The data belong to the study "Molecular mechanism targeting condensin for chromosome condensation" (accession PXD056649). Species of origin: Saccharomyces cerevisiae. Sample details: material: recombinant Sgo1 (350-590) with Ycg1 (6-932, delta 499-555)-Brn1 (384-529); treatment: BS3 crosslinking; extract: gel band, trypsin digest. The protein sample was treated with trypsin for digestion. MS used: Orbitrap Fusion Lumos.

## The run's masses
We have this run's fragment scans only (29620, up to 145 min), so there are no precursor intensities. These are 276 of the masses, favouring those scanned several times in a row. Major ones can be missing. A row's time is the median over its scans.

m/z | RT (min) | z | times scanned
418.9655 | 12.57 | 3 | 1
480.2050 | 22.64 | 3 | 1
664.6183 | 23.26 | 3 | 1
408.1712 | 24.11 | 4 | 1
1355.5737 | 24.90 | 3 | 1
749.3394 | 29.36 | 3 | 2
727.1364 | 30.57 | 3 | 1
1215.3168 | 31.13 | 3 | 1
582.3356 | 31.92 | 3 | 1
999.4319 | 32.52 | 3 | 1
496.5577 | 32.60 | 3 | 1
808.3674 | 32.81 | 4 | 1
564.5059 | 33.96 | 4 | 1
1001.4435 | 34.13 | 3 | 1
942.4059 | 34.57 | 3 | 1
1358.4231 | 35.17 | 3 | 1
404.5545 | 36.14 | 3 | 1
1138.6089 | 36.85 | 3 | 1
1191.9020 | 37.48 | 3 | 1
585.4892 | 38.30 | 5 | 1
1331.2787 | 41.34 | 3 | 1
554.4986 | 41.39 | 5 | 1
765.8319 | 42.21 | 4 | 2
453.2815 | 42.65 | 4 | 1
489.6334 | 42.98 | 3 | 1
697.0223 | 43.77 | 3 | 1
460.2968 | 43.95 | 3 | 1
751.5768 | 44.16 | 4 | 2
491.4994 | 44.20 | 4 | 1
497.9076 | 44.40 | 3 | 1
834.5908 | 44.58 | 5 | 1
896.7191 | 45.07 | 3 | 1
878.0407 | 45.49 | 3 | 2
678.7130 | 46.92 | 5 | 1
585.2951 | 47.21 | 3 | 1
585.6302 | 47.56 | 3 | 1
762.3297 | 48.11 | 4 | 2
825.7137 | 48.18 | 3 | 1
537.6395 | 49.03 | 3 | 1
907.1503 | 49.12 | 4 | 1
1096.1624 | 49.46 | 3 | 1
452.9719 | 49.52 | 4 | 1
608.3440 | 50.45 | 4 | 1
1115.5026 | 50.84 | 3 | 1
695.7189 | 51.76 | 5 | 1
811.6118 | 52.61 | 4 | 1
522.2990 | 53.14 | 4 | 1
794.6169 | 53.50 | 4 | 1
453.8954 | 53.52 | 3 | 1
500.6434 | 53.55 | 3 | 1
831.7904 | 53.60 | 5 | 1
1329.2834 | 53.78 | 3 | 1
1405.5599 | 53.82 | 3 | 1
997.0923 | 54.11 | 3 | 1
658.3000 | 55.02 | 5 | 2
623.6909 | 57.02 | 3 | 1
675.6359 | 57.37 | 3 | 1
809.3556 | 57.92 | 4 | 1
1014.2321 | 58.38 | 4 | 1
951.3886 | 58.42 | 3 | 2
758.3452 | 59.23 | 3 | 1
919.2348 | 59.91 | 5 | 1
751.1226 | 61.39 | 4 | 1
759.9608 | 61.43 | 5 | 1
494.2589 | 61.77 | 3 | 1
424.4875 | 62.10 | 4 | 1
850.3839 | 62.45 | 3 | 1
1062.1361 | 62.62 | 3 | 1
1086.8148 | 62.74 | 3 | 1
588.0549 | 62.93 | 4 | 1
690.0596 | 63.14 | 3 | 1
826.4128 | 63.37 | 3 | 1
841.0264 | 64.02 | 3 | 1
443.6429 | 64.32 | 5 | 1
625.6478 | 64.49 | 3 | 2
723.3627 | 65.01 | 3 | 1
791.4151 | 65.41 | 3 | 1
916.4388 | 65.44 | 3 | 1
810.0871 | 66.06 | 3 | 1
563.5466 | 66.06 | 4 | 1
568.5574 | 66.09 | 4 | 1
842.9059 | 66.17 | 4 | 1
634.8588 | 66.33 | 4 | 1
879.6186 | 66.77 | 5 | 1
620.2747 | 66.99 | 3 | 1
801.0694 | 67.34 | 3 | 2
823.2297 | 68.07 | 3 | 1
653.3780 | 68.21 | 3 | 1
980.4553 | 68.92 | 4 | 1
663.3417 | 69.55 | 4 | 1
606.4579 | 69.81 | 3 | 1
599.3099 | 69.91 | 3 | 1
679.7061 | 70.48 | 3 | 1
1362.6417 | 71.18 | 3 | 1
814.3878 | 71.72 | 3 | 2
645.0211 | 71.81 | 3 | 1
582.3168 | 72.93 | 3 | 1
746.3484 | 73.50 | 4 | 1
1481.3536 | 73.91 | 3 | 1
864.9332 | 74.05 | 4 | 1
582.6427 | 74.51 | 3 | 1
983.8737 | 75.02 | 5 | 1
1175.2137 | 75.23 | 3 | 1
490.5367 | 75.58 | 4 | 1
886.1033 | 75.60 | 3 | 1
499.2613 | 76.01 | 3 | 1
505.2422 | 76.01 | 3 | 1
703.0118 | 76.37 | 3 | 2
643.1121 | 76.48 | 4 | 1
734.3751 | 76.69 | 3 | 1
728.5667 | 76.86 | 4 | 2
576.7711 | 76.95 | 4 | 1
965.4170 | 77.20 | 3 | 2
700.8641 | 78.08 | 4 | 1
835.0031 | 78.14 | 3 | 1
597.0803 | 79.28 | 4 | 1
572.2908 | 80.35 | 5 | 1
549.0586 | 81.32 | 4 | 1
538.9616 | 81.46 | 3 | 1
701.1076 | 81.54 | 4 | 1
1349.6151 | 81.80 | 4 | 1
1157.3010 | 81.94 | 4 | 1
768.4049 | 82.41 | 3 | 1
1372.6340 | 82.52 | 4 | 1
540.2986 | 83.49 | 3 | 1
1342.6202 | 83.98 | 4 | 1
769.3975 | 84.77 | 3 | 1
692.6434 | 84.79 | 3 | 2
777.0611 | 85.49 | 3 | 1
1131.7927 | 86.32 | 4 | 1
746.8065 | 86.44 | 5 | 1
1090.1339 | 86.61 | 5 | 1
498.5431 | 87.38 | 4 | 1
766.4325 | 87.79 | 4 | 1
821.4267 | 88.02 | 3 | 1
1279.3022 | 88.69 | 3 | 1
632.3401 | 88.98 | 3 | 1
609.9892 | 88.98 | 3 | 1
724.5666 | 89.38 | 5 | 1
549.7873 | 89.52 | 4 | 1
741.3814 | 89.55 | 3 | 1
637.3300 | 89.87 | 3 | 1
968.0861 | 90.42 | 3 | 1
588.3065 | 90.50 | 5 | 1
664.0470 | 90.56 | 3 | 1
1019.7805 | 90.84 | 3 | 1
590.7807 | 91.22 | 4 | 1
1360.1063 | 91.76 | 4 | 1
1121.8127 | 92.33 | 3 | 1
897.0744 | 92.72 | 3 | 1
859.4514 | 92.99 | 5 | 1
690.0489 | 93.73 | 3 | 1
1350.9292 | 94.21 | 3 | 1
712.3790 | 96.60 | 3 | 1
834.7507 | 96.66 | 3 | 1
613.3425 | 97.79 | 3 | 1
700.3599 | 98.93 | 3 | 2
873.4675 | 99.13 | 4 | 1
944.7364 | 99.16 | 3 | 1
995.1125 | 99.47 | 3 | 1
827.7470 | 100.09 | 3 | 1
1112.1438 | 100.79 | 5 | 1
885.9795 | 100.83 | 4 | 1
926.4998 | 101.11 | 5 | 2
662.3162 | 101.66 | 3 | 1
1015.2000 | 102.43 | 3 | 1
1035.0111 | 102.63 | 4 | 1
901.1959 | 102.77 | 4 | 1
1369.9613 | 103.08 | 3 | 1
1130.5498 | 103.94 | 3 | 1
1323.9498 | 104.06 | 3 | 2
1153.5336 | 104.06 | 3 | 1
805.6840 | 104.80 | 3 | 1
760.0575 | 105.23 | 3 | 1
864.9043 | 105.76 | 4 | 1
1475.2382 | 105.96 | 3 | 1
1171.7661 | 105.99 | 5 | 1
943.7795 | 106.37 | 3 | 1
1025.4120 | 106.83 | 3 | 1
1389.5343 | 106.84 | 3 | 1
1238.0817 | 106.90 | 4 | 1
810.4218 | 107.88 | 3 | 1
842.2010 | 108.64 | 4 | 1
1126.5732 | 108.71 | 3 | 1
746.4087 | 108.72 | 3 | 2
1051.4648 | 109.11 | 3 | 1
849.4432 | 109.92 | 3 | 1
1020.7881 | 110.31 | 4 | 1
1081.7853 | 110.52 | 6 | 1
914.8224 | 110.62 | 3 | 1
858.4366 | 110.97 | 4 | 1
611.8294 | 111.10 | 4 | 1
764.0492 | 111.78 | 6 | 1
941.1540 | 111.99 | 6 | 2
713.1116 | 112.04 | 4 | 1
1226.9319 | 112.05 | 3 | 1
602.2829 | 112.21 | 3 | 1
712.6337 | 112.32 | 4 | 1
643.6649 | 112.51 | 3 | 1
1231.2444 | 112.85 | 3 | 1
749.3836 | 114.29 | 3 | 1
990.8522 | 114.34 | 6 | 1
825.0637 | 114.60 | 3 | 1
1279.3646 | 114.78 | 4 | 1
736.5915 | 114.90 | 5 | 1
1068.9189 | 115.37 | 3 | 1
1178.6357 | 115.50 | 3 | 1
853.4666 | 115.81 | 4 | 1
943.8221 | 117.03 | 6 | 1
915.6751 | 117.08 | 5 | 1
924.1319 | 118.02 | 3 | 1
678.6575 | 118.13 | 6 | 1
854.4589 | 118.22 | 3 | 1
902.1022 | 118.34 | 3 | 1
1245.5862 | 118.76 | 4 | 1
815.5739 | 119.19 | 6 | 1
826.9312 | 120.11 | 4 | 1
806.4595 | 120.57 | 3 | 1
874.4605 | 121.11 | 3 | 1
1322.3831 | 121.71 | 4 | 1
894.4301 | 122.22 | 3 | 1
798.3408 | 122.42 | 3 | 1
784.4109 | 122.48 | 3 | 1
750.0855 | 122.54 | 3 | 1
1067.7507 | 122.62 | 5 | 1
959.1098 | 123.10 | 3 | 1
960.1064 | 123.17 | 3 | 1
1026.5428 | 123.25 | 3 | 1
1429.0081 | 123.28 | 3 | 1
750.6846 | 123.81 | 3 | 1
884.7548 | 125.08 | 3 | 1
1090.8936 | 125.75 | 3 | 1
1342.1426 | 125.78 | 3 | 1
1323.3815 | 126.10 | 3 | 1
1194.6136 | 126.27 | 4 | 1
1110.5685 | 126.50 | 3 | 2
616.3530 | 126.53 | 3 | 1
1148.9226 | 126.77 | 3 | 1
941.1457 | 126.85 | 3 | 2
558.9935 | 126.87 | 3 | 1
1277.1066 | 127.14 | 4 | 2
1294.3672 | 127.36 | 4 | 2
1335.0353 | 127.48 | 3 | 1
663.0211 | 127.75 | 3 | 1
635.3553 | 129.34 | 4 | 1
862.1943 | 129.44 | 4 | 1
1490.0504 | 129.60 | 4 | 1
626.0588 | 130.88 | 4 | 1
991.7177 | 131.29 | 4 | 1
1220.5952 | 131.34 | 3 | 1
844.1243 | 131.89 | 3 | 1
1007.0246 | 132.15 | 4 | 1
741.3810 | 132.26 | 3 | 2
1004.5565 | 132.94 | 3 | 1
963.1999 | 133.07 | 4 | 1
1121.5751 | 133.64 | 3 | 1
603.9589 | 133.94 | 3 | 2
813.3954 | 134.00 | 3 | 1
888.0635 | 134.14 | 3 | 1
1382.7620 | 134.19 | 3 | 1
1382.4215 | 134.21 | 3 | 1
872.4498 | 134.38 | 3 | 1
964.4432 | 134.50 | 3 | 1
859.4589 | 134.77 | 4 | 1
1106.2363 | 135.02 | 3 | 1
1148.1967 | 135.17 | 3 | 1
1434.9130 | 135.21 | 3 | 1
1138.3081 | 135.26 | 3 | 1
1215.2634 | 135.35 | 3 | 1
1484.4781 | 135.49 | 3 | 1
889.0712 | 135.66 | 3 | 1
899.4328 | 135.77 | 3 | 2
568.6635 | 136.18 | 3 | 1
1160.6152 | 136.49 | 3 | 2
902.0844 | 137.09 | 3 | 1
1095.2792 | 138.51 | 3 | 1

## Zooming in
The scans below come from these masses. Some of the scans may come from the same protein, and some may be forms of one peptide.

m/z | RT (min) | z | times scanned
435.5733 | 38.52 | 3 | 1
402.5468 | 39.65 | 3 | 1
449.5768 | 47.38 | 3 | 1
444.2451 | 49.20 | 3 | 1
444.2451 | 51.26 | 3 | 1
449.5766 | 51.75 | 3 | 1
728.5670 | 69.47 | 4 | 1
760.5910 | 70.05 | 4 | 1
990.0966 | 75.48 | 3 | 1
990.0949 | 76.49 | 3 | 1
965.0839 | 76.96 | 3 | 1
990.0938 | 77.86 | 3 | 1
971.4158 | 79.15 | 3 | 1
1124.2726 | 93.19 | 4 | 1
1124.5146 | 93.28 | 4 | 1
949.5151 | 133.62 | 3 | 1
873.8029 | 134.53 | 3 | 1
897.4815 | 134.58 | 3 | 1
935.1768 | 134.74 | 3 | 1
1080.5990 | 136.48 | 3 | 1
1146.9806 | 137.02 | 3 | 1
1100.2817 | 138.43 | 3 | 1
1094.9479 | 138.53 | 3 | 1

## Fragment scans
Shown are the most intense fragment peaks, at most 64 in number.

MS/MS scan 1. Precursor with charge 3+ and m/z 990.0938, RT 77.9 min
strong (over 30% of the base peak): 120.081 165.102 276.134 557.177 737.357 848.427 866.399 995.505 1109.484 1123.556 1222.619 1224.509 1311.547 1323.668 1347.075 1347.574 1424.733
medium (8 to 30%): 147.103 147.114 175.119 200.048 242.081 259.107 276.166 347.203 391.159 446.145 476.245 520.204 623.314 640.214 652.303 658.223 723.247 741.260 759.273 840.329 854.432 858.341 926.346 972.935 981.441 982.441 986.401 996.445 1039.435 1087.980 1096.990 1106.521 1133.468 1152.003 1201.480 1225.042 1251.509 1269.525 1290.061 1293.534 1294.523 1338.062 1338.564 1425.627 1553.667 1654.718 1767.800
Likeliest peptide: FQDEEQTEH[Carbamidomethyl]LTELSDNEENFEATR (0.85); or something else (0.15)
From: Condensin complex subunit 3 (YCG1, Q06680)
Fragment matches: 175.119 = y1, 276.166 = y2, 347.203 = y3, 476.245 = y4, 623.314 = y5, 737.357 = y6, 866.399 = y7, 1109.484 = y9, 1224.509 = y10, 1311.547 = y11, 1553.667 = y13, 1654.718 = y14, 1767.800 = y15, 981.441 = y16++, 1225.042 = y20++, 276.134 = b2, 391.159 = b3, 520.204 = b4, 1201.480 = b9, 165.102 = y3-H2O++, 1293.534 = y11-H2O, 1294.523 = y11-NH3, 972.935 = y16-NH3++, 1087.980 = y18-NH3++, 1152.003 = y19-NH3++, 259.107 = b2-NH3, 1338.062 = b22-H2O++, 120.081 = Imm-F, 1338.564 = b22-H2O++ iso1

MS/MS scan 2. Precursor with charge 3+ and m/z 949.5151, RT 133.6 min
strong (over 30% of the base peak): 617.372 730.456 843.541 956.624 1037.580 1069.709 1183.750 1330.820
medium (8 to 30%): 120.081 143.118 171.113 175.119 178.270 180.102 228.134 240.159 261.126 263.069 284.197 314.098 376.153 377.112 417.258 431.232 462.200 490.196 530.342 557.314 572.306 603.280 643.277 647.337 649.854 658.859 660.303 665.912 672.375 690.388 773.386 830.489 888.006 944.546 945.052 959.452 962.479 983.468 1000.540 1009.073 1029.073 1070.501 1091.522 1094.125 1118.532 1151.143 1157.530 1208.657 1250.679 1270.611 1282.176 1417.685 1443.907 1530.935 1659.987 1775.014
Likeliest peptide: AVIM[Oxidation]DNIGEIDESLFNLLILSLNKR (0.99)
From: Condensin complex subunit 3 (YCG1, Q06680)
Fragment matches: 175.119 = y1, 417.258 = y3, 530.342 = y4, 617.372 = y5, 730.456 = y6, 843.541 = y7, 956.624 = y8, 1069.709 = y9, 1183.750 = y10, 1330.820 = y11, 665.912 = y11++, 1443.907 = y12, 1530.935 = y13, 1659.987 = y14, 830.489 = y14++, 1775.014 = y15, 888.006 = y15++, 944.546 = y16++, 1009.073 = y17++, 1037.580 = y18++, 1094.125 = y19++, 1151.143 = y20++, 1208.657 = y21++, 1282.176 = y22++, 171.113 = b2, 284.197 = b3, 431.232 = b4, 660.303 = b6, 773.386 = b7, 959.452 = b9, 1029.073 = y18-NH3++, 643.277 = b6-NH3, 143.118 = a2, 228.134 = NI internal, 261.126 = IM[Oxidation] internal, 263.069 = M[Oxidation]D internal, 376.153 = IM[Oxidation]D internal, 377.112 = M[Oxidation]DN internal, 490.196 = IM[Oxidation]DN internal, 120.081 = Imm-F, 945.052 = y16++ iso1

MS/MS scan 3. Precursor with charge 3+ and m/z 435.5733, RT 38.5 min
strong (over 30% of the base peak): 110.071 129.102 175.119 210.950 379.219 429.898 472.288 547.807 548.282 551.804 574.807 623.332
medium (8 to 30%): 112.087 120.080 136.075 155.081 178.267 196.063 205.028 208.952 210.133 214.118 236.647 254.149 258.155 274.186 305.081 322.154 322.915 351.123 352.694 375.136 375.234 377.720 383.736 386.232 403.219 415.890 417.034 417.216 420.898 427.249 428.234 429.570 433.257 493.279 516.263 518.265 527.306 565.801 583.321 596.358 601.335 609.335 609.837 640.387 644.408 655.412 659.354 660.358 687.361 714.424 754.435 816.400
Likeliest peptide: RIYDREPTVR (0.99)
From: Condensin complex subunit 3 (YCG1, Q06680)
Fragment matches: 175.119 = y1, 274.186 = y2, 375.234 = y3, 472.288 = y4, 236.647 = y4++, 601.335 = y5, 379.219 = y6++, 518.265 = y8++, 574.807 = y9++, 433.257 = b3, 548.282 = b4, 352.694 = b5++, 417.216 = b6++, 516.263 = b8++, 565.801 = b9++, 583.321 = y5-H2O, 687.361 = b5-NH3, 816.400 = b6-NH3, 429.570 = prec-H2O+++, 429.898 = prec-NH3+++, 112.087 = Imm-R-NH3, 136.075 = Imm-Y

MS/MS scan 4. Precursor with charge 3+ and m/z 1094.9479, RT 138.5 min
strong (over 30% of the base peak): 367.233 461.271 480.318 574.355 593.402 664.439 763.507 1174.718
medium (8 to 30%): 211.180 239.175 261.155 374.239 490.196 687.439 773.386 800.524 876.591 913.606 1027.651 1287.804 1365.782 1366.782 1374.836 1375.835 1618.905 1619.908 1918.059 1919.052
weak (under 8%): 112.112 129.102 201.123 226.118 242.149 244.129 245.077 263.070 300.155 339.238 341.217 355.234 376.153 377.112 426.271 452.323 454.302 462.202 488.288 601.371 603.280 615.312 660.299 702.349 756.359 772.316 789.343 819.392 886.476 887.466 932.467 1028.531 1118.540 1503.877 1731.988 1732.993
Likeliest peptide: [Delta:H(2)C(2)]-VLQLLAVIM[Oxidation]DNIGEIDESLFNLLILSLNK (0.90)
From: Condensin complex subunit 3 (YCG1, Q06680)
Fragment matches: 261.155 = y2, 374.239 = y3, 461.271 = y4, 574.355 = y5, 687.439 = y6, 800.524 = y7, 913.606 = y8, 1027.651 = y9, 1174.718 = y10, 1287.804 = y11, 1374.836 = y12, 1503.877 = y13, 1618.905 = y14, 1731.988 = y15, 1918.059 = y17, 239.175 = b2, 367.233 = b3, 480.318 = b4, 593.402 = b5, 664.439 = b6, 763.507 = b7, 876.591 = b8, 1365.782 = b12, 129.102 = y1-H2O, 244.129 = y2-NH3, 211.180 = a2, 339.238 = a3, 452.323 = a4, 201.123 = SL internal, 242.149 = LQ internal, 245.077 = DE internal, 263.070 = M[Oxidation]D internal, 300.155 = IGE internal, 341.217 = NLL internal, 355.234 = LQL internal, 376.153 = IM[Oxidation]D internal, 377.112 = M[Oxidation]DN internal, 426.271 = QLLA internal, 454.302 = NLLI internal, 488.288 = LFNL internal, 490.196 = IM[Oxidation]DN internal, 1366.782 = b12 iso1, 1375.835 = y12 iso1, 1619.908 = y14 iso1, 1732.993 = y15 iso1, 1919.052 = y17 iso1

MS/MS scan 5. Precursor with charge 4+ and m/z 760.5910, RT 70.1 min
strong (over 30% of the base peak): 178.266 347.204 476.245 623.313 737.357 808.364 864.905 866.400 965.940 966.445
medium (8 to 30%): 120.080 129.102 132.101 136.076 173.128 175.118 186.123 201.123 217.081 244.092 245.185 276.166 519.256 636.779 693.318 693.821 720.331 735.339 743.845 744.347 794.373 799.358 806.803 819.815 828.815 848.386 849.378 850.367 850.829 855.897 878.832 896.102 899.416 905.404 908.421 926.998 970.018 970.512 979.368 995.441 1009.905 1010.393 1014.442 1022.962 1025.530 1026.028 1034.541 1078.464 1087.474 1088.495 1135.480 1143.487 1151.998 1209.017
Compared with scan 1, this peptide measures about 71.08 Da heavier. Recurring here: that scan's y1, y3, y4, y5, y6 and y7.
Likeliest peptide: KFQDEEQTEHLTELSDNEENFEATR (0.99)
From: Condensin complex subunit 3 (YCG1, Q06680)
Fragment matches: 175.118 = y1, 347.204 = y3, 476.245 = y4, 623.313 = y5, 737.357 = y6, 866.400 = y7, 995.441 = y8, 276.166 = b2, 519.256 = b4, 905.404 = b7, 1135.480 = b9, 636.779 = b10++, 693.318 = b11++, 743.845 = b12++, 808.364 = b13++, 864.905 = b14++, 908.421 = b15++, 965.940 = b16++, 1022.962 = b17++, 1087.474 = b18++, 1151.998 = b19++, 1209.017 = b20++, 720.331 = y6-NH3, 848.386 = y7-H2O, 849.378 = y7-NH3, 799.358 = b13-H2O++, 855.897 = b14-H2O++, 899.416 = b15-H2O++, 1014.442 = b17-NH3++, 1078.464 = b18-H2O++, 1143.487 = b19-NH3++, 173.128 = LS-CO internal, 201.123 = LS internal, 244.092 = QD internal, 120.080 = Imm-F, 693.821 = b11++ iso1, 744.347 = b12++ iso1, 966.445 = b16++ iso1

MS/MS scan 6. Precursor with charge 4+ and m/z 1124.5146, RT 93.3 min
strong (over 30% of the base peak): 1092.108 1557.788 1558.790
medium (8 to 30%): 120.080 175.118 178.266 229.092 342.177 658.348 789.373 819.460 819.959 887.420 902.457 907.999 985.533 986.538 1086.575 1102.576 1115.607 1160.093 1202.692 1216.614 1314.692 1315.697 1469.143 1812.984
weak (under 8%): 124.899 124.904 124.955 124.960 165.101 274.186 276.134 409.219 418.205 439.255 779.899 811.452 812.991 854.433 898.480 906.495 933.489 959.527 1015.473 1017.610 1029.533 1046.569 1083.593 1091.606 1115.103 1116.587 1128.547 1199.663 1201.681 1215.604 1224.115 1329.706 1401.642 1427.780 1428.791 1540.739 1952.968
Likeliest peptide: FQDEEQTEHLTELSDN[Deamidated]EENFEATRTLVASIQNDPSAEVR with an M+2 precursor (0.40); or FQDEEQTEHLTELSDNEEN[Deamidated]FEATRTLVASIQNDPSAEVR with an M+2 precursor (0.30); or FQDEEQ[Deamidated]TEHLTELSDNEENFEATRTLVASIQNDPSAEVR with an M+2 precursor (0.10); or FQDEEQTEHLTELSDNEENFEATRTLVASIQNDPSAEVR with an M+3 precursor (0.05)
Either deamidation, or the instrument picked a heavier isotope.
From: Condensin complex subunit 3 (YCG1, Q06680)
Fragment matches (first sequence): 175.118 = y1, 274.186 = y2, 658.348 = y6, 887.420 = y8, 1015.473 = y9, 1128.547 = y10, 1215.604 = y11, 1102.576 = y20++, 1224.115 = y22++, 276.134 = b2, 120.080 = Imm-F, 1216.614 = y11 iso1

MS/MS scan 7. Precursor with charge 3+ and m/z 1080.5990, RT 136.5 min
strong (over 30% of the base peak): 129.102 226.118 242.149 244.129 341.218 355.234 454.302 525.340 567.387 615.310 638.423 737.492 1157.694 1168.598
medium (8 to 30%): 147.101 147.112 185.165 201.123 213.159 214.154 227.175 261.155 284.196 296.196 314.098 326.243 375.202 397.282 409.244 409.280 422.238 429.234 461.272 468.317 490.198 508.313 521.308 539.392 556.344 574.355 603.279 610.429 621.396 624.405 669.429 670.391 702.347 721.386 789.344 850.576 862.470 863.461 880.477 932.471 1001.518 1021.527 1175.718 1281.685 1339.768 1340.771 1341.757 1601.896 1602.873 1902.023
Compared with scan 4, the neutral mass is about 43.05 Da lighter. The peaks in common include scan 4's y2, y4 and y5.
Likeliest peptide: VLQLLAVIM[Oxidation]DNIGEIDESLFN[Ammonia-loss]LLILSLNK (0.70); or something else (0.30)
From: Condensin complex subunit 3 (YCG1, Q06680), if the peptide is right
Fragment matches: 147.112 = y1, 261.155 = y2, 461.272 = y4, 574.355 = y5, 1157.694 = y10, 213.159 = b2, 341.218 = b3, 454.302 = b4, 567.387 = b5, 638.423 = b6, 737.492 = b7, 850.576 = b8, 1339.768 = b12, 129.102 = y1-H2O, 244.129 = y2-NH3, 556.344 = y5-H2O, 669.429 = y6-H2O, 1340.771 = y12-NH3, 621.396 = b6-NH3, 185.165 = a2, 539.392 = a5, 610.429 = a6, 201.123 = SL internal, 214.154 = LQ-CO internal, 227.175 = LL internal, 242.149 = LQ internal, 284.196 = LAV internal, 355.234 = LQL internal, 397.282 = LLAV internal, 468.317 = LQLL internal, 490.198 = IM[Oxidation]DN internal

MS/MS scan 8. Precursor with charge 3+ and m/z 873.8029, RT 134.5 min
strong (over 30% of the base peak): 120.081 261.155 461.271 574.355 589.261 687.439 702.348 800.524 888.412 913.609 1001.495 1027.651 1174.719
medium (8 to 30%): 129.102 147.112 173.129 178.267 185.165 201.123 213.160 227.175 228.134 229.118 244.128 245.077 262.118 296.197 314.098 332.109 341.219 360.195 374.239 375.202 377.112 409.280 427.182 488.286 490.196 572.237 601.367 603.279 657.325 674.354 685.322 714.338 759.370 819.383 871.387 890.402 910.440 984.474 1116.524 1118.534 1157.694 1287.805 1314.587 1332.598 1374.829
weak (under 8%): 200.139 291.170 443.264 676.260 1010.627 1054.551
Compared with scan 4, this peptide measures about 663.43 Da lighter. Recurring here: scan 4's y5, y6, y7, y8, y9, y10, y11 and y12. Shifted by that mass: that scan's b8 to 213.160 (b2 here), b12 to 702.348 (b6 here).
Likeliest peptide: VIM[Oxidation]DNIGEIDESLFNLLILSLNK (0.99)
From: Condensin complex subunit 3 (YCG1, Q06680)
Fragment matches: 147.112 = y1, 261.155 = y2, 374.239 = y3, 461.271 = y4, 574.355 = y5, 687.439 = y6, 800.524 = y7, 913.609 = y8, 1027.651 = y9, 1174.719 = y10, 1287.805 = y11, 1374.829 = y12, 213.160 = b2, 360.195 = b3, 589.261 = b5, 702.348 = b6, 759.370 = b7, 888.412 = b8, 1001.495 = b9, 1116.524 = b10, 1332.598 = b12, 129.102 = y1-H2O, 244.128 = y2-NH3, 443.264 = y4-H2O, 1010.627 = y9-NH3, 1157.694 = y10-NH3, 296.197 = b3-CH4SO, 572.237 = b5-NH3, 685.322 = b6-NH3, 871.387 = b8-NH3, 984.474 = b9-NH3, 1314.587 = b12-H2O, 185.165 = a2, 674.354 = a6, 173.129 = SL-CO internal, 200.139 = NI-CO internal, 201.123 = SL internal, 227.175 = LL internal, 228.134 = NI internal, 229.118 = ID internal, 245.077 = DE internal, 262.118 = FN internal, 314.098 = DES-H2O internal, 332.109 = DES internal, 341.219 = NLL internal, 375.202 = LFN internal, 377.112 = M[Oxidation]DN internal, 488.286 = LFNL internal, 490.196 = IM[Oxidation]DN internal, 120.081 = Imm-F

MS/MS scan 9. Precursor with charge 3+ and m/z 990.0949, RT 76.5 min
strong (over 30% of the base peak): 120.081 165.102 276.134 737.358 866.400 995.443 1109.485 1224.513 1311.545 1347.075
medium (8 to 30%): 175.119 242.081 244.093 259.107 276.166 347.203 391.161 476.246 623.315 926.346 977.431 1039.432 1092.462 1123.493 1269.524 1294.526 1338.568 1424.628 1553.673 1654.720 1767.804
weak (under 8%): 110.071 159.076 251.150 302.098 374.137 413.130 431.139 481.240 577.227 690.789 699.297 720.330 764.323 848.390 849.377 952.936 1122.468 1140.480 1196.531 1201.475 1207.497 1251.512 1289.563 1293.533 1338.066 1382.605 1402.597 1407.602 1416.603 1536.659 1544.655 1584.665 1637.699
The same precursor as scan 1. A modification may sit on another residue here, which would move the fragments between the two sites. Recurring here: that scan's y6, y7, y9, y10, y11, y13, y14 and y15.
Likeliest peptide: FQDE[Carbamidomethyl]EQTEHLTELSDNEENFEATR (0.75); or something else (0.25)
From: Condensin complex subunit 3 (YCG1, Q06680), if the peptide is right
Fragment matches: 175.119 = y1, 276.166 = y2, 347.203 = y3, 476.246 = y4, 623.315 = y5, 737.358 = y6, 866.400 = y7, 995.443 = y8, 1109.485 = y9, 1224.513 = y10, 1311.545 = y11, 1424.628 = y12, 1553.673 = y13, 1654.720 = y14, 1767.804 = y15, 952.936 = y16++, 1196.531 = y20++, 1289.563 = y21++, 276.134 = b2, 391.161 = b3, 577.227 = b4, 1201.475 = b9, 1544.655 = b12, 165.102 = y3-H2O++, 720.330 = y6-NH3, 848.390 = y7-H2O, 849.377 = y7-NH3, 977.431 = y8-H2O, 1092.462 = y9-NH3, 1207.497 = y10-NH3, 1293.533 = y11-H2O, 1294.526 = y11-NH3, 1407.602 = y12-NH3, 1637.699 = y14-NH3, 1123.493 = y19-NH3++, 1402.597 = y23-NH3++, 259.107 = b2-NH3, 374.137 = b3-NH3, 699.297 = b11-H2O++, 1338.066 = b22-H2O++, 244.093 = QD internal, 251.150 = HL internal, 302.098 = DE[Carbamidomethyl] internal, 413.130 = DE[Carbamidomethyl]E-H2O internal, 431.139 = DE[Carbamidomethyl]E internal, 481.240 = TEHL internal, 110.071 = Imm-H, 120.081 = Imm-F, 1338.568 = b22-H2O++ iso1

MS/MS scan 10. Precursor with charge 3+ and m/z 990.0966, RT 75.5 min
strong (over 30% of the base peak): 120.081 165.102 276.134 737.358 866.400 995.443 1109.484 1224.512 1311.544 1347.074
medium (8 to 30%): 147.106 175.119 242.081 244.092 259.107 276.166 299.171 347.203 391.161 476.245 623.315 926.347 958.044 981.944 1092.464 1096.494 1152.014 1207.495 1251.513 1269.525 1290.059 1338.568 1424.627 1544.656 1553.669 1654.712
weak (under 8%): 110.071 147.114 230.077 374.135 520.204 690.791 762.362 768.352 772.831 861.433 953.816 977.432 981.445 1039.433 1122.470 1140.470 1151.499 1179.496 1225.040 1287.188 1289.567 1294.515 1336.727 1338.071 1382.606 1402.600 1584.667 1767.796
The same precursor as scan 1, but 2 min earlier. The peaks in common include scan 1's y9, y10, y11, y13, y14, y15, y16++ and y20++.
Likeliest peptide: FQDEEQTEH[Carbamidomethyl]LTELSDNEENFEATR (0.85); or something else (0.15)
From: Condensin complex subunit 3 (YCG1, Q06680)
Fragment matches: 175.119 = y1, 276.166 = y2, 347.203 = y3, 476.245 = y4, 623.315 = y5, 737.358 = y6, 866.400 = y7, 995.443 = y8, 1109.484 = y9, 1224.512 = y10, 1311.544 = y11, 1424.627 = y12, 1553.669 = y13, 1654.712 = y14, 1767.796 = y15, 981.445 = y16++, 1096.494 = y18++, 1225.040 = y20++, 1289.567 = y21++, 276.134 = b2, 391.161 = b3, 520.204 = b4, 1544.656 = b12, 772.831 = b12++, 165.102 = y3-H2O++, 977.432 = y8-H2O, 1092.464 = y9-NH3, 1207.495 = y10-NH3, 1294.515 = y11-NH3, 1152.014 = y19-NH3++, 1402.600 = y23-NH3++, 259.107 = b2-NH3, 374.135 = b3-NH3, 230.077 = DN internal, 244.092 = QD internal, 110.071 = Imm-H, 120.081 = Imm-F, 981.944 = y16++ iso1, 1290.059 = y21++ iso1

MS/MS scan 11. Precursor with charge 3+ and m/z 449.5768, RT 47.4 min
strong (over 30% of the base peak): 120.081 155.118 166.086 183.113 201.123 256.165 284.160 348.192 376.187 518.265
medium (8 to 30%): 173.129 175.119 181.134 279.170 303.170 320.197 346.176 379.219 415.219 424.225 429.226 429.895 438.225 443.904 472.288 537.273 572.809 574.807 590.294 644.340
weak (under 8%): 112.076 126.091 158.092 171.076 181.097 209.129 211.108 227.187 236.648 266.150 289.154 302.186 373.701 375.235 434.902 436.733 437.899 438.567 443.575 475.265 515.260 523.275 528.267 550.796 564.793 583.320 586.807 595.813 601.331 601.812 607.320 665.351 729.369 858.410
Compared with scan 3, this peptide measures about 42.01 Da heavier. Shared peaks include scan 3's y1, y3, y4, y4++, y5, y6++, y8++ and y9++. Shifted by that mass, divided by the ion's charge: that scan's b3 to 475.265, b4 to 590.294, b5++ to 373.701, b6++ to 438.225, b8++ to 537.273.
Likeliest peptide: [Acetyl]-RIYDREPTVR (0.75); or something else (0.25)
From: Condensin complex subunit 3 (YCG1, Q06680), if the peptide is right
Fragment matches: 175.119 = y1, 375.235 = y3, 472.288 = y4, 236.648 = y4++, 601.331 = y5, 379.219 = y6++, 436.733 = y7++, 518.265 = y8++, 574.807 = y9++, 475.265 = b3, 590.294 = b4, 373.701 = b5++, 438.225 = b6++, 537.273 = b8++, 586.807 = b9++, 158.092 = y1-NH3, 583.320 = y5-H2O, 729.369 = b5-NH3, 858.410 = b6-NH3, 528.267 = b8-H2O++, 443.575 = prec-H2O+++, 443.904 = prec-NH3+++

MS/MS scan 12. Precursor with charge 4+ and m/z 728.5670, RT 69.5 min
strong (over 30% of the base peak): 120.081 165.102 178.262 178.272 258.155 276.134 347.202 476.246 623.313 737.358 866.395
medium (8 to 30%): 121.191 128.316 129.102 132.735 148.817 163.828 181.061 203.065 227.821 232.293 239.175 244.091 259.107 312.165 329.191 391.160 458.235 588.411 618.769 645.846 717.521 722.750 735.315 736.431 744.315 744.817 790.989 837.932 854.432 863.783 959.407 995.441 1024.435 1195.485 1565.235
Against scan 1, this peptide measures about 57.02 Da lighter. The peaks in common include scan 1's b2, b3, y3, y4, y5, y6 and y7.
Likeliest peptide: FQDEEQTEHLTELSDNEENFEATR (0.90)
From: Condensin complex subunit 3 (YCG1, Q06680)
Fragment matches: 347.202 = y3, 476.246 = y4, 623.313 = y5, 737.358 = y6, 866.395 = y7, 995.441 = y8, 276.134 = b2, 391.160 = b3, 744.315 = b12++, 258.155 = y2-H2O, 329.191 = y3-H2O, 165.102 = y3-H2O++, 458.235 = y4-H2O, 259.107 = b2-NH3, 735.315 = b12-H2O++, 203.065 = SD internal, 244.091 = QD internal, 120.081 = Imm-F, 744.817 = b12++ iso1

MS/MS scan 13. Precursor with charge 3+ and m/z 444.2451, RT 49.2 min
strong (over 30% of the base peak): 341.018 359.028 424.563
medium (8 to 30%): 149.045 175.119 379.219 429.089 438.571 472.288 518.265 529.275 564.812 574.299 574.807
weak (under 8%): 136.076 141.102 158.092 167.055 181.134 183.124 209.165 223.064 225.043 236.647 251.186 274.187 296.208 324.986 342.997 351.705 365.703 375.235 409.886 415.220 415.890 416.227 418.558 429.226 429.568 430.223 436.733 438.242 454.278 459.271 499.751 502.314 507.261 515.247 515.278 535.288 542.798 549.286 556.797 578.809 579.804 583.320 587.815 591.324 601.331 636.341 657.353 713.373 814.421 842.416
Against scan 3, this peptide measures about 26.02 Da heavier. Recurring here: scan 3's y2, y3, y4, y4++, y5, y6++, y8++ and y9++. Moved by the same mass, divided by the ion's charge: that scan's b3 to 459.271, b4 to 574.299, b5++ to 365.703, b6++ to 430.223, b8++ to 529.275.
Likeliest peptide: [Delta:H(2)C(2)]-RIYDREPTVR (0.85); or something else (0.15)
From: Condensin complex subunit 3 (YCG1, Q06680)
Fragment matches: 175.119 = y1, 274.187 = y2, 375.235 = y3, 472.288 = y4, 236.647 = y4++, 601.331 = y5, 379.219 = y6++, 436.733 = y7++, 518.265 = y8++, 574.807 = y9++, 183.124 = b1, 296.208 = b2, 459.271 = b3, 574.299 = b4, 365.703 = b5++, 430.223 = b6++, 529.275 = b8++, 578.809 = b9++, 158.092 = y1-NH3, 454.278 = y4-H2O, 583.320 = y5-H2O, 713.373 = b5-NH3, 842.416 = b6-NH3, 438.242 = prec-H2O+++, 438.571 = prec-NH3+++, 136.076 = Imm-Y

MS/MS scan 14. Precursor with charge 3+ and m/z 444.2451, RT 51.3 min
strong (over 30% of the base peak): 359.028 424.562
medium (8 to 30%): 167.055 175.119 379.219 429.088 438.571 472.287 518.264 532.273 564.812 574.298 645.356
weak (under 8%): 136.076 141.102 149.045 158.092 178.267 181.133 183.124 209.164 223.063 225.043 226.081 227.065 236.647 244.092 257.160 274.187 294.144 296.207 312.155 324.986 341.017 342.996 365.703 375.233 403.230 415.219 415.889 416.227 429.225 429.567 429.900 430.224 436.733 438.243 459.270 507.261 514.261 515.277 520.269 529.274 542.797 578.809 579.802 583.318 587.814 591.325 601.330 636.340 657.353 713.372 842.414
The same precursor as scan 13, but 2 min later. The peaks in common include that scan's y2, y3, y4, y4++, y5, y6++, y7++ and y8++.
Likeliest peptide: [Delta:H(2)C(2)]-RIYDREPTVR (0.80); or something else (0.20)
From: Condensin complex subunit 3 (YCG1, Q06680), if the peptide is right
Fragment matches: 175.119 = y1, 274.187 = y2, 375.233 = y3, 472.287 = y4, 236.647 = y4++, 601.330 = y5, 379.219 = y6++, 436.733 = y7++, 518.264 = y8++, 183.124 = b1, 296.207 = b2, 459.270 = b3, 574.298 = b4, 365.703 = b5++, 430.224 = b6++, 529.274 = b8++, 578.809 = b9++, 158.092 = y1-NH3, 257.160 = y2-NH3, 583.318 = y5-H2O, 713.372 = b5-NH3, 842.414 = b6-NH3, 520.269 = b8-H2O++, 438.243 = prec-H2O+++, 438.571 = prec-NH3+++, 136.076 = Imm-Y

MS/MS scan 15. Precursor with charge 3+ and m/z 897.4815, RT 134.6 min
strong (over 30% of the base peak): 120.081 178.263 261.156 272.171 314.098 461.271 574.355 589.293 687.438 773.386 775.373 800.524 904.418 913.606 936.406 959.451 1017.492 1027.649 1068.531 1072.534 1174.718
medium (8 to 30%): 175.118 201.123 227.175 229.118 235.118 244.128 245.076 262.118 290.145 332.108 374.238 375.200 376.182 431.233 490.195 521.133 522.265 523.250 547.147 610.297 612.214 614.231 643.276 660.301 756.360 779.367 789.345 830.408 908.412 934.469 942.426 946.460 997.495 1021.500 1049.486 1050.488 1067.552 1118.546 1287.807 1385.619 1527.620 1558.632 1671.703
Against scan 8, the neutral mass is about 71.04 Da heavier. The peaks in common include that scan's y4, y5, y6, y7, y8, y9, y10 and y11. Moved by the same mass: scan 8's b3 to 431.233 (b4 here), b5 to 660.301 (b6 here), b6 to 773.386 (b7 here), b7 to 830.408 (b8 here), b8 to 959.451 (b9 here).
Likeliest peptide: AVIM[Oxidation]DNIGEIDESLFNLLILSLNK (0.99)
From: Condensin complex subunit 3 (YCG1, Q06680)
Fragment matches: 261.156 = y2, 374.238 = y3, 461.271 = y4, 574.355 = y5, 687.438 = y6, 800.524 = y7, 913.606 = y8, 1027.649 = y9, 1174.718 = y10, 1287.807 = y11, 431.233 = b4, 660.301 = b6, 773.386 = b7, 830.408 = b8, 959.451 = b9, 1072.534 = b10, 244.128 = y2-NH3, 643.276 = b6-NH3, 756.360 = b7-NH3, 942.426 = b9-NH3, 1385.619 = b13-H2O, 201.123 = SL internal, 227.175 = LL internal, 229.118 = ID internal, 245.076 = DE internal, 262.118 = FN internal, 314.098 = DES-H2O internal, 332.108 = DES internal, 375.200 = LFN internal, 490.195 = IM[Oxidation]DN internal, 120.081 = Imm-F

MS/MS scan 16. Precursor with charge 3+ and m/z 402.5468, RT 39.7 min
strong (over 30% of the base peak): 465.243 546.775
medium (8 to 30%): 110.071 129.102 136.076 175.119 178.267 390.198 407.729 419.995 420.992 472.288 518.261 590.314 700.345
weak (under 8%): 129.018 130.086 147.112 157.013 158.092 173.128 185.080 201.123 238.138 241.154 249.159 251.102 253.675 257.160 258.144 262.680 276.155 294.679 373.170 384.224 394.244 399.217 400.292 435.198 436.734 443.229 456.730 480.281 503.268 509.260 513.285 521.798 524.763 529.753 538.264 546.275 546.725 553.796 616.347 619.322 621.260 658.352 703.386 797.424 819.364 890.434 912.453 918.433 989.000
Likeliest peptide: IYDRE[Carbamidomethyl]PTVR (0.90)
From: Condensin complex subunit 3 (YCG1, Q06680)
Fragment matches: 175.119 = y1, 472.288 = y4, 658.352 = y5, 407.729 = y6++, 465.243 = y7++, 546.775 = y8++, 158.092 = y1-NH3, 257.160 = y2-NH3, 797.424 = y6-NH3, 399.217 = y6-NH3++, 912.453 = y7-NH3, 456.730 = y7-NH3++, 538.264 = y8-NH3++, 249.159 = a2, 173.128 = TV-CO internal, 201.123 = TV internal, 435.198 = YDR internal, 621.260 = YDRE[Carbamidomethyl] internal, 136.076 = Imm-Y

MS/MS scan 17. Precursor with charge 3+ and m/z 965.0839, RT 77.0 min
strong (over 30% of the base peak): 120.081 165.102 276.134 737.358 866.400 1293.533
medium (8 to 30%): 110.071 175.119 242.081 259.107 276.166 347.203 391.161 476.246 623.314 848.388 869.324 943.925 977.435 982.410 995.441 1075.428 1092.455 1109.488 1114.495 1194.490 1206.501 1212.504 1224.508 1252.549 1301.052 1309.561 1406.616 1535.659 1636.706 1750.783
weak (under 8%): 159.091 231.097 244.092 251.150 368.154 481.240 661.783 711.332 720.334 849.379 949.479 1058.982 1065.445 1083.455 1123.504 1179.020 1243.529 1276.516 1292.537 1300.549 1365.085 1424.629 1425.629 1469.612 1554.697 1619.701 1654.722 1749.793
Relative to scan 12, the neutral mass is about 18.01 Da lighter. Recurring here: scan 12's b2, b3, y3, y4, y5, y6, y7 and y8.
Likeliest peptide: FQDEEQTEHLTELS[Dehydrated]DNEENFEATR (0.75); or FQDEEQTEHLTELSD[Dehydrated]NEENFEATR (0.15)
Too few site-determining ions to place the modification firmly.
From: Condensin complex subunit 3 (YCG1, Q06680)
Fragment matches (first sequence): 175.119 = y1, 276.166 = y2, 347.203 = y3, 476.246 = y4, 623.314 = y5, 737.358 = y6, 866.400 = y7, 995.441 = y8, 1109.488 = y9, 1224.508 = y10, 1293.533 = y11, 1406.616 = y12, 1535.659 = y13, 1636.706 = y14, 1749.793 = y15, 943.925 = y16++, 1058.982 = y18++, 276.134 = b2, 391.161 = b3, 165.102 = y3-H2O++, 720.334 = y6-NH3, 848.388 = y7-H2O, 849.379 = y7-NH3, 977.435 = y8-H2O, 1092.455 = y9-NH3, 1206.501 = y10-H2O, 1276.516 = y11-NH3, 1114.495 = y19-NH3++, 1179.020 = y20-NH3++, 1243.529 = y21-NH3++, 1365.085 = y23-NH3++, 259.107 = b2-NH3, 1469.612 = b12-H2O, 231.097 = TE internal, 244.092 = QD internal, 251.150 = HL internal, 368.154 = TEH internal, 481.240 = TEHL internal, 110.071 = Imm-H, 120.081 = Imm-F, 1750.783 = y15 iso1

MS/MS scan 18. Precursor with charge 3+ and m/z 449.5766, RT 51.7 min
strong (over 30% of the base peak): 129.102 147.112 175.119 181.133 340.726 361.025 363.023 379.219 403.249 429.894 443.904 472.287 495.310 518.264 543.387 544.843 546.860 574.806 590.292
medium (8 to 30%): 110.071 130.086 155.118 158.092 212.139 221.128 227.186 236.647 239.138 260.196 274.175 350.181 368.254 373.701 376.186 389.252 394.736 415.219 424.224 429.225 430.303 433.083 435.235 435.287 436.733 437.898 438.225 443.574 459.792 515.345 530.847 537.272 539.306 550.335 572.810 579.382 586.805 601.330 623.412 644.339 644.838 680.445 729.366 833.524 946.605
Compared with scan 3, the neutral mass is about 42.01 Da heavier. Shared peaks include that scan's y1, y4, y4++, y5, y6++, y8++ and y9++. Moved by the same mass, divided by the ion's charge: that scan's b4 to 590.292, b5++ to 373.701, b6++ to 438.225, b8++ to 537.272, b9++ to 586.805.
Likeliest peptide: [Acetyl]-RIYDREPTVR (0.85); or something else (0.15)
From: Condensin complex subunit 3 (YCG1, Q06680)
Fragment matches: 175.119 = y1, 472.287 = y4, 236.647 = y4++, 601.330 = y5, 379.219 = y6++, 436.733 = y7++, 518.264 = y8++, 574.806 = y9++, 590.292 = b4, 373.701 = b5++, 438.225 = b6++, 537.272 = b8++, 586.805 = b9++, 158.092 = y1-NH3, 729.366 = b5-NH3, 443.574 = prec-H2O+++, 443.904 = prec-NH3+++

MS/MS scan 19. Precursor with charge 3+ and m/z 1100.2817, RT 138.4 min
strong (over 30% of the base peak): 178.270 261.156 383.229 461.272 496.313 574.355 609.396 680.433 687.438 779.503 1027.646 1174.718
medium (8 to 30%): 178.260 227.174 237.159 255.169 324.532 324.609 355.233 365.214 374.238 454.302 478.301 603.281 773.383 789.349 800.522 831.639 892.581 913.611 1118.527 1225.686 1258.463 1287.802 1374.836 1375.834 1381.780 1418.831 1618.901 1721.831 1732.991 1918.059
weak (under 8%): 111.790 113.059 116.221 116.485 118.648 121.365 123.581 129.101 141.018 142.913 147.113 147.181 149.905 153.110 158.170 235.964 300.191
Compared with scan 4, the neutral mass is about 16.00 Da heavier. The peaks in common include that scan's y7, y8, y9, y10, y11, y12, y14 and y17. Shifted by that mass: scan 4's b2 to 255.169, b3 to 383.229, b4 to 496.313, b5 to 609.396, b6 to 680.433.
Likeliest peptide: [Acetyl]-VLQLLAVIM[Oxidation]DNIGEIDESLFNLLILSLNK (0.85); or something else (0.15)
From: Condensin complex subunit 3 (YCG1, Q06680)
Fragment matches: 147.113 = y1, 261.156 = y2, 374.238 = y3, 461.272 = y4, 574.355 = y5, 687.438 = y6, 800.522 = y7, 913.611 = y8, 1027.646 = y9, 1174.718 = y10, 1287.802 = y11, 1374.836 = y12, 1618.901 = y14, 1918.059 = y17, 255.169 = b2, 383.229 = b3, 496.313 = b4, 609.396 = b5, 680.433 = b6, 779.503 = b7, 892.581 = b8, 1381.780 = b12, 129.101 = y1-H2O, 237.159 = b2-H2O, 365.214 = b3-H2O, 478.301 = b4-H2O, 227.174 = a2, 355.233 = a3, 454.302 = NLLI internal, 1375.834 = y12 iso1

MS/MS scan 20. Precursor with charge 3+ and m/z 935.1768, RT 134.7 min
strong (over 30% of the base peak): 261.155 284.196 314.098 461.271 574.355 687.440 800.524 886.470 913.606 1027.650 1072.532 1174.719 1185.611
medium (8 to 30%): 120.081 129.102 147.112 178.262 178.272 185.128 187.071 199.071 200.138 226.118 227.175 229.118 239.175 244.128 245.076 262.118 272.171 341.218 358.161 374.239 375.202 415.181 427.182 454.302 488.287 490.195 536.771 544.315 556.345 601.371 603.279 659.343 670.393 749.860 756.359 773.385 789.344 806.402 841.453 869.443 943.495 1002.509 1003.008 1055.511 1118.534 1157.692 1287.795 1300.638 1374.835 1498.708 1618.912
Compared with scan 15, the neutral mass is about 113.09 Da heavier. The peaks in common include scan 15's y4, y5, y6, y7, y8, y9, y10 and y11. Shifted by that mass: that scan's b4 to 544.315 (b5 here), b6 to 773.385 (b7 here), b7 to 886.470 (b8 here), b8 to 943.495 (b9 here), b9 to 1072.532 (b10 here).
Likeliest peptide: LAVIM[Oxidation]DNIGEIDESLFNLLILSLNK (0.99)
From: Condensin complex subunit 3 (YCG1, Q06680)
Fragment matches: 147.112 = y1, 261.155 = y2, 374.239 = y3, 461.271 = y4, 574.355 = y5, 687.440 = y6, 800.524 = y7, 913.606 = y8, 1027.650 = y9, 1174.719 = y10, 1287.795 = y11, 1374.835 = y12, 1618.912 = y14, 185.128 = b2, 284.196 = b3, 544.315 = b5, 659.343 = b6, 773.385 = b7, 886.470 = b8, 943.495 = b9, 1072.532 = b10, 1185.611 = b11, 1300.638 = b12, 129.102 = y1-H2O, 244.128 = y2-NH3, 556.345 = y5-H2O, 1157.692 = y10-NH3, 756.359 = b7-NH3, 869.443 = b8-NH3, 1055.511 = b10-NH3, 1498.708 = b14-H2O, 187.071 = GE internal, 227.175 = LL internal, 229.118 = ID internal, 245.076 = DE internal, 262.118 = FN internal, 341.218 = NLL internal, 358.161 = EID internal, 375.202 = LFN internal, 415.181 = GEID internal, 454.302 = NLLI internal, 488.287 = LFNL internal, 490.195 = IM[Oxidation]DN internal, 120.081 = Imm-F

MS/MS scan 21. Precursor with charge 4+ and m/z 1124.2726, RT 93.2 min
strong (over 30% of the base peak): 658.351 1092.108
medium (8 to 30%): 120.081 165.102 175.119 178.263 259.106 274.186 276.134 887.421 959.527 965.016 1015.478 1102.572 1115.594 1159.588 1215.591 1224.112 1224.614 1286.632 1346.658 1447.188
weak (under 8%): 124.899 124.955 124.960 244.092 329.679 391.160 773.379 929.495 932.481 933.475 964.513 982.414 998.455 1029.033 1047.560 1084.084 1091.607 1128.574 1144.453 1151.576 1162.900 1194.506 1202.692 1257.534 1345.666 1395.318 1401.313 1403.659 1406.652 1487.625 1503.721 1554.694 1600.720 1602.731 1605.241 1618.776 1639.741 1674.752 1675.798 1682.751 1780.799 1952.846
Likeliest peptide: FQDEEQTEHLTELSDNEENFEATRTLVASIQNDPSAEVR with an M+2 precursor (0.50); or FQDEEQTEHLTELSDN[Deamidated]EENFEATRTLVASIQNDPSAEVR with an M+1 precursor (0.45)
Either deamidation, or the instrument picked a heavier isotope.
From: Condensin complex subunit 3 (YCG1, Q06680)
Fragment matches (first sequence): 175.119 = y1, 274.186 = y2, 658.351 = y6, 329.679 = y6++, 773.379 = y7, 887.421 = y8, 1015.478 = y9, 1128.574 = y10, 1215.591 = y11, 1286.632 = y12, 964.513 = y18++, 1029.033 = y19++, 1102.572 = y20++, 1159.588 = y21++, 1224.112 = y22++, 1345.666 = y24++, 276.134 = b2, 391.160 = b3, 1144.453 = b9, 1257.534 = b10, 1487.625 = b12, 1600.720 = b13, 1682.751 = b29++, 998.455 = y9-NH3, 259.106 = b2-NH3, 244.092 = QD internal, 120.081 = Imm-F, 965.016 = y18++ iso1, 1224.614 = y22++ iso1

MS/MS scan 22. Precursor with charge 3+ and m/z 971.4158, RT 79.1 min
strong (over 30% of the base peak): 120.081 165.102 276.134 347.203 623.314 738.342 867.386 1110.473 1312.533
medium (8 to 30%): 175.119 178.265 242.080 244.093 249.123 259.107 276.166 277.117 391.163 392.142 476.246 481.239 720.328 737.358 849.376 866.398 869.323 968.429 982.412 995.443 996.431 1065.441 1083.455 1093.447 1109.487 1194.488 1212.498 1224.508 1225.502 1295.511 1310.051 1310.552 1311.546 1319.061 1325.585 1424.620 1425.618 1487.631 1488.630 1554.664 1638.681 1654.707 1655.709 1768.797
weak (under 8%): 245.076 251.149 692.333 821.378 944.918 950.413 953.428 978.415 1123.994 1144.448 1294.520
Compared with scan 12, this peptide measures about 0.99 Da heavier. Recurring here: that scan's b2, b3, y3, y4 and y5. Shifted by that mass: scan 12's y6 to 738.342, y7 to 867.386, y8 to 996.431.
Likeliest peptide: FQDEEQTEHLTELSDNEEN[Deamidated]FEATR (0.90); or FQDEEQTEHLTELSDN[Deamidated]EENFEATR (0.10)
Too few site-determining ions to place the modification firmly.
From: Condensin complex subunit 3 (YCG1, Q06680)
Fragment matches (first sequence): 175.119 = y1, 276.166 = y2, 347.203 = y3, 476.246 = y4, 623.314 = y5, 738.342 = y6, 867.386 = y7, 996.431 = y8, 1110.473 = y9, 1225.502 = y10, 1312.533 = y11, 1425.618 = y12, 1554.664 = y13, 1655.709 = y14, 1768.797 = y15, 953.428 = y16++, 276.134 = b2, 391.163 = b3, 1144.448 = b9, 1487.631 = b12, 1319.061 = b22++, 165.102 = y3-H2O++, 720.328 = y6-H2O, 849.376 = y7-H2O, 978.415 = y8-H2O, 1093.447 = y9-NH3, 1294.520 = y11-H2O, 1295.511 = y11-NH3, 1638.681 = y14-NH3, 944.918 = y16-NH3++, 1123.994 = y19-NH3++, 259.107 = b2-NH3, 950.413 = b16-NH3++, 1310.051 = b22-H2O++, 244.093 = QD internal, 245.076 = DE internal, 249.123 = FE-CO internal, 251.149 = HL internal, 277.117 = FE internal, 481.239 = TEHL internal, 120.081 = Imm-F, 1310.552 = b22-H2O++ iso1, 1488.630 = b12 iso1

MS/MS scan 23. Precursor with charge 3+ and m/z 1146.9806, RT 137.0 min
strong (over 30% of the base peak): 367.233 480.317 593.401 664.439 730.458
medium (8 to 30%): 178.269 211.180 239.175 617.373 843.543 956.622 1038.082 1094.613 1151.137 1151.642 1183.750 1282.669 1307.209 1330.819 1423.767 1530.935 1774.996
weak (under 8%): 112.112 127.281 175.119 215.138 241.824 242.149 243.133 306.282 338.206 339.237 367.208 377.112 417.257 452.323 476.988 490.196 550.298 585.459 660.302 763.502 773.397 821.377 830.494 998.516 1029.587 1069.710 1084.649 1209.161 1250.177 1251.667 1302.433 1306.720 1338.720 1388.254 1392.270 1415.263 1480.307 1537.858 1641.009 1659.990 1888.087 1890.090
Compared with scan 4, this peptide measures about 156.10 Da heavier. Shared peaks include scan 4's b2, b3, b4, b5, b6 and b7. Moved by the same mass: that scan's y2 to 417.257 (y3 here), y4 to 617.373 (y5 here), y5 to 730.458 (y6 here), y6 to 843.543 (y7 here), y7 to 956.622 (y8 here).
Likeliest peptide: [Delta:H(2)C(2)]-VLQLLAVIM[Oxidation]DNIGEIDESLFNLLILSLNKR (0.90)
From: Condensin complex subunit 3 (YCG1, Q06680)
Fragment matches: 175.119 = y1, 417.257 = y3, 617.373 = y5, 730.458 = y6, 843.543 = y7, 956.622 = y8, 1069.710 = y9, 1183.750 = y10, 1330.819 = y11, 1530.935 = y13, 1659.990 = y14, 830.494 = y14++, 1774.996 = y15, 1888.087 = y16, 1151.137 = y20++, 1338.720 = y23++, 1388.254 = y24++, 1423.767 = y25++, 1480.307 = y26++, 239.175 = b2, 367.233 = b3, 480.317 = b4, 593.401 = b5, 664.439 = b6, 763.502 = b7, 1306.720 = y23-CH4SO++, 1415.263 = y25-NH3++, 211.180 = a2, 339.237 = a3, 452.323 = a4, 215.138 = EI-CO internal, 242.149 = LQ internal, 243.133 = EI internal, 377.112 = M[Oxidation]DN internal, 490.196 = IM[Oxidation]DN internal, 1151.642 = y20++ iso1

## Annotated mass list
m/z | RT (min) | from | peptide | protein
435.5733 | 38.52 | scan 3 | RIYDREPTVR | YCG1
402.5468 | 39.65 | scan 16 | IYDRE[Carbamidomethyl]PTVR | YCG1
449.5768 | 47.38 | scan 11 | [Acetyl]-RIYDREPTVR (uncertain) | YCG1, if the peptide is right
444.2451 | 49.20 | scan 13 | [Delta:H(2)C(2)]-RIYDREPTVR | YCG1
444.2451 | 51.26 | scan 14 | [Delta:H(2)C(2)]-RIYDREPTVR (uncertain) | YCG1, if the peptide is right
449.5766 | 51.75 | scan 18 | [Acetyl]-RIYDREPTVR | YCG1
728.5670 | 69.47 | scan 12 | FQDEEQTEHLTELSDNEENFEATR | YCG1
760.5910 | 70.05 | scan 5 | KFQDEEQTEHLTELSDNEENFEATR | YCG1
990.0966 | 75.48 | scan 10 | FQDEEQTEH[Carbamidomethyl]LTELSDNEENFEATR | YCG1
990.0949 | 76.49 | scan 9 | FQDE[Carbamidomethyl]EQTEHLTELSDNEENFEATR (uncertain) | YCG1, if the peptide is right
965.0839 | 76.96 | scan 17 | FQDEEQTEHLTELS[Dehydrated]DNEENFEATR (site uncertain) | YCG1
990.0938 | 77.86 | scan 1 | FQDEEQTEH[Carbamidomethyl]LTELSDNEENFEATR | YCG1
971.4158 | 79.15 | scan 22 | FQDEEQTEHLTELSDNEEN[Deamidated]FEATR (site uncertain) | YCG1
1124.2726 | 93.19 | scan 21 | FQDEEQTEHLTELSDNEENFEATRTLVASIQNDPSAEVR with an M+2 precursor (uncertain) | YCG1
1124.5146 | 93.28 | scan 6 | FQDEEQTEHLTELSDN[Deamidated]EENFEATRTLVASIQNDPSAEVR with an M+2 precursor (uncertain) | YCG1
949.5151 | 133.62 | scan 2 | AVIM[Oxidation]DNIGEIDESLFNLLILSLNKR | YCG1
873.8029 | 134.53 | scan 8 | VIM[Oxidation]DNIGEIDESLFNLLILSLNK | YCG1
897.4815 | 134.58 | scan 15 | AVIM[Oxidation]DNIGEIDESLFNLLILSLNK | YCG1
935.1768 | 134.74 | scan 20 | LAVIM[Oxidation]DNIGEIDESLFNLLILSLNK | YCG1
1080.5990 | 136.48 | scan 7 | VLQLLAVIM[Oxidation]DNIGEIDESLFN[Ammonia-loss]LLILSLNK (uncertain) | YCG1, if the peptide is right
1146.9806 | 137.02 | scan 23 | [Delta:H(2)C(2)]-VLQLLAVIM[Oxidation]DNIGEIDESLFNLLILSLNKR | YCG1
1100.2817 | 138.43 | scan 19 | [Acetyl]-VLQLLAVIM[Oxidation]DNIGEIDESLFNLLILSLNK | YCG1
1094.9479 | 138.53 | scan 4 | [Delta:H(2)C(2)]-VLQLLAVIM[Oxidation]DNIGEIDESLFNLLILSLNK | YCG1

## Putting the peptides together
- Scans 1, 2, 3, 4, 5, 6, 8, 10, 12, 13, 15, 16, 17, 18, 19, 20, 21, 22 and 23: 11 peptides of Condensin complex subunit 3 (YCG1, Q06680). These scans cover residues 137-175 and 184-223 of its 1035 residues. Scans 7, 9, 11 and 14 may belong here too.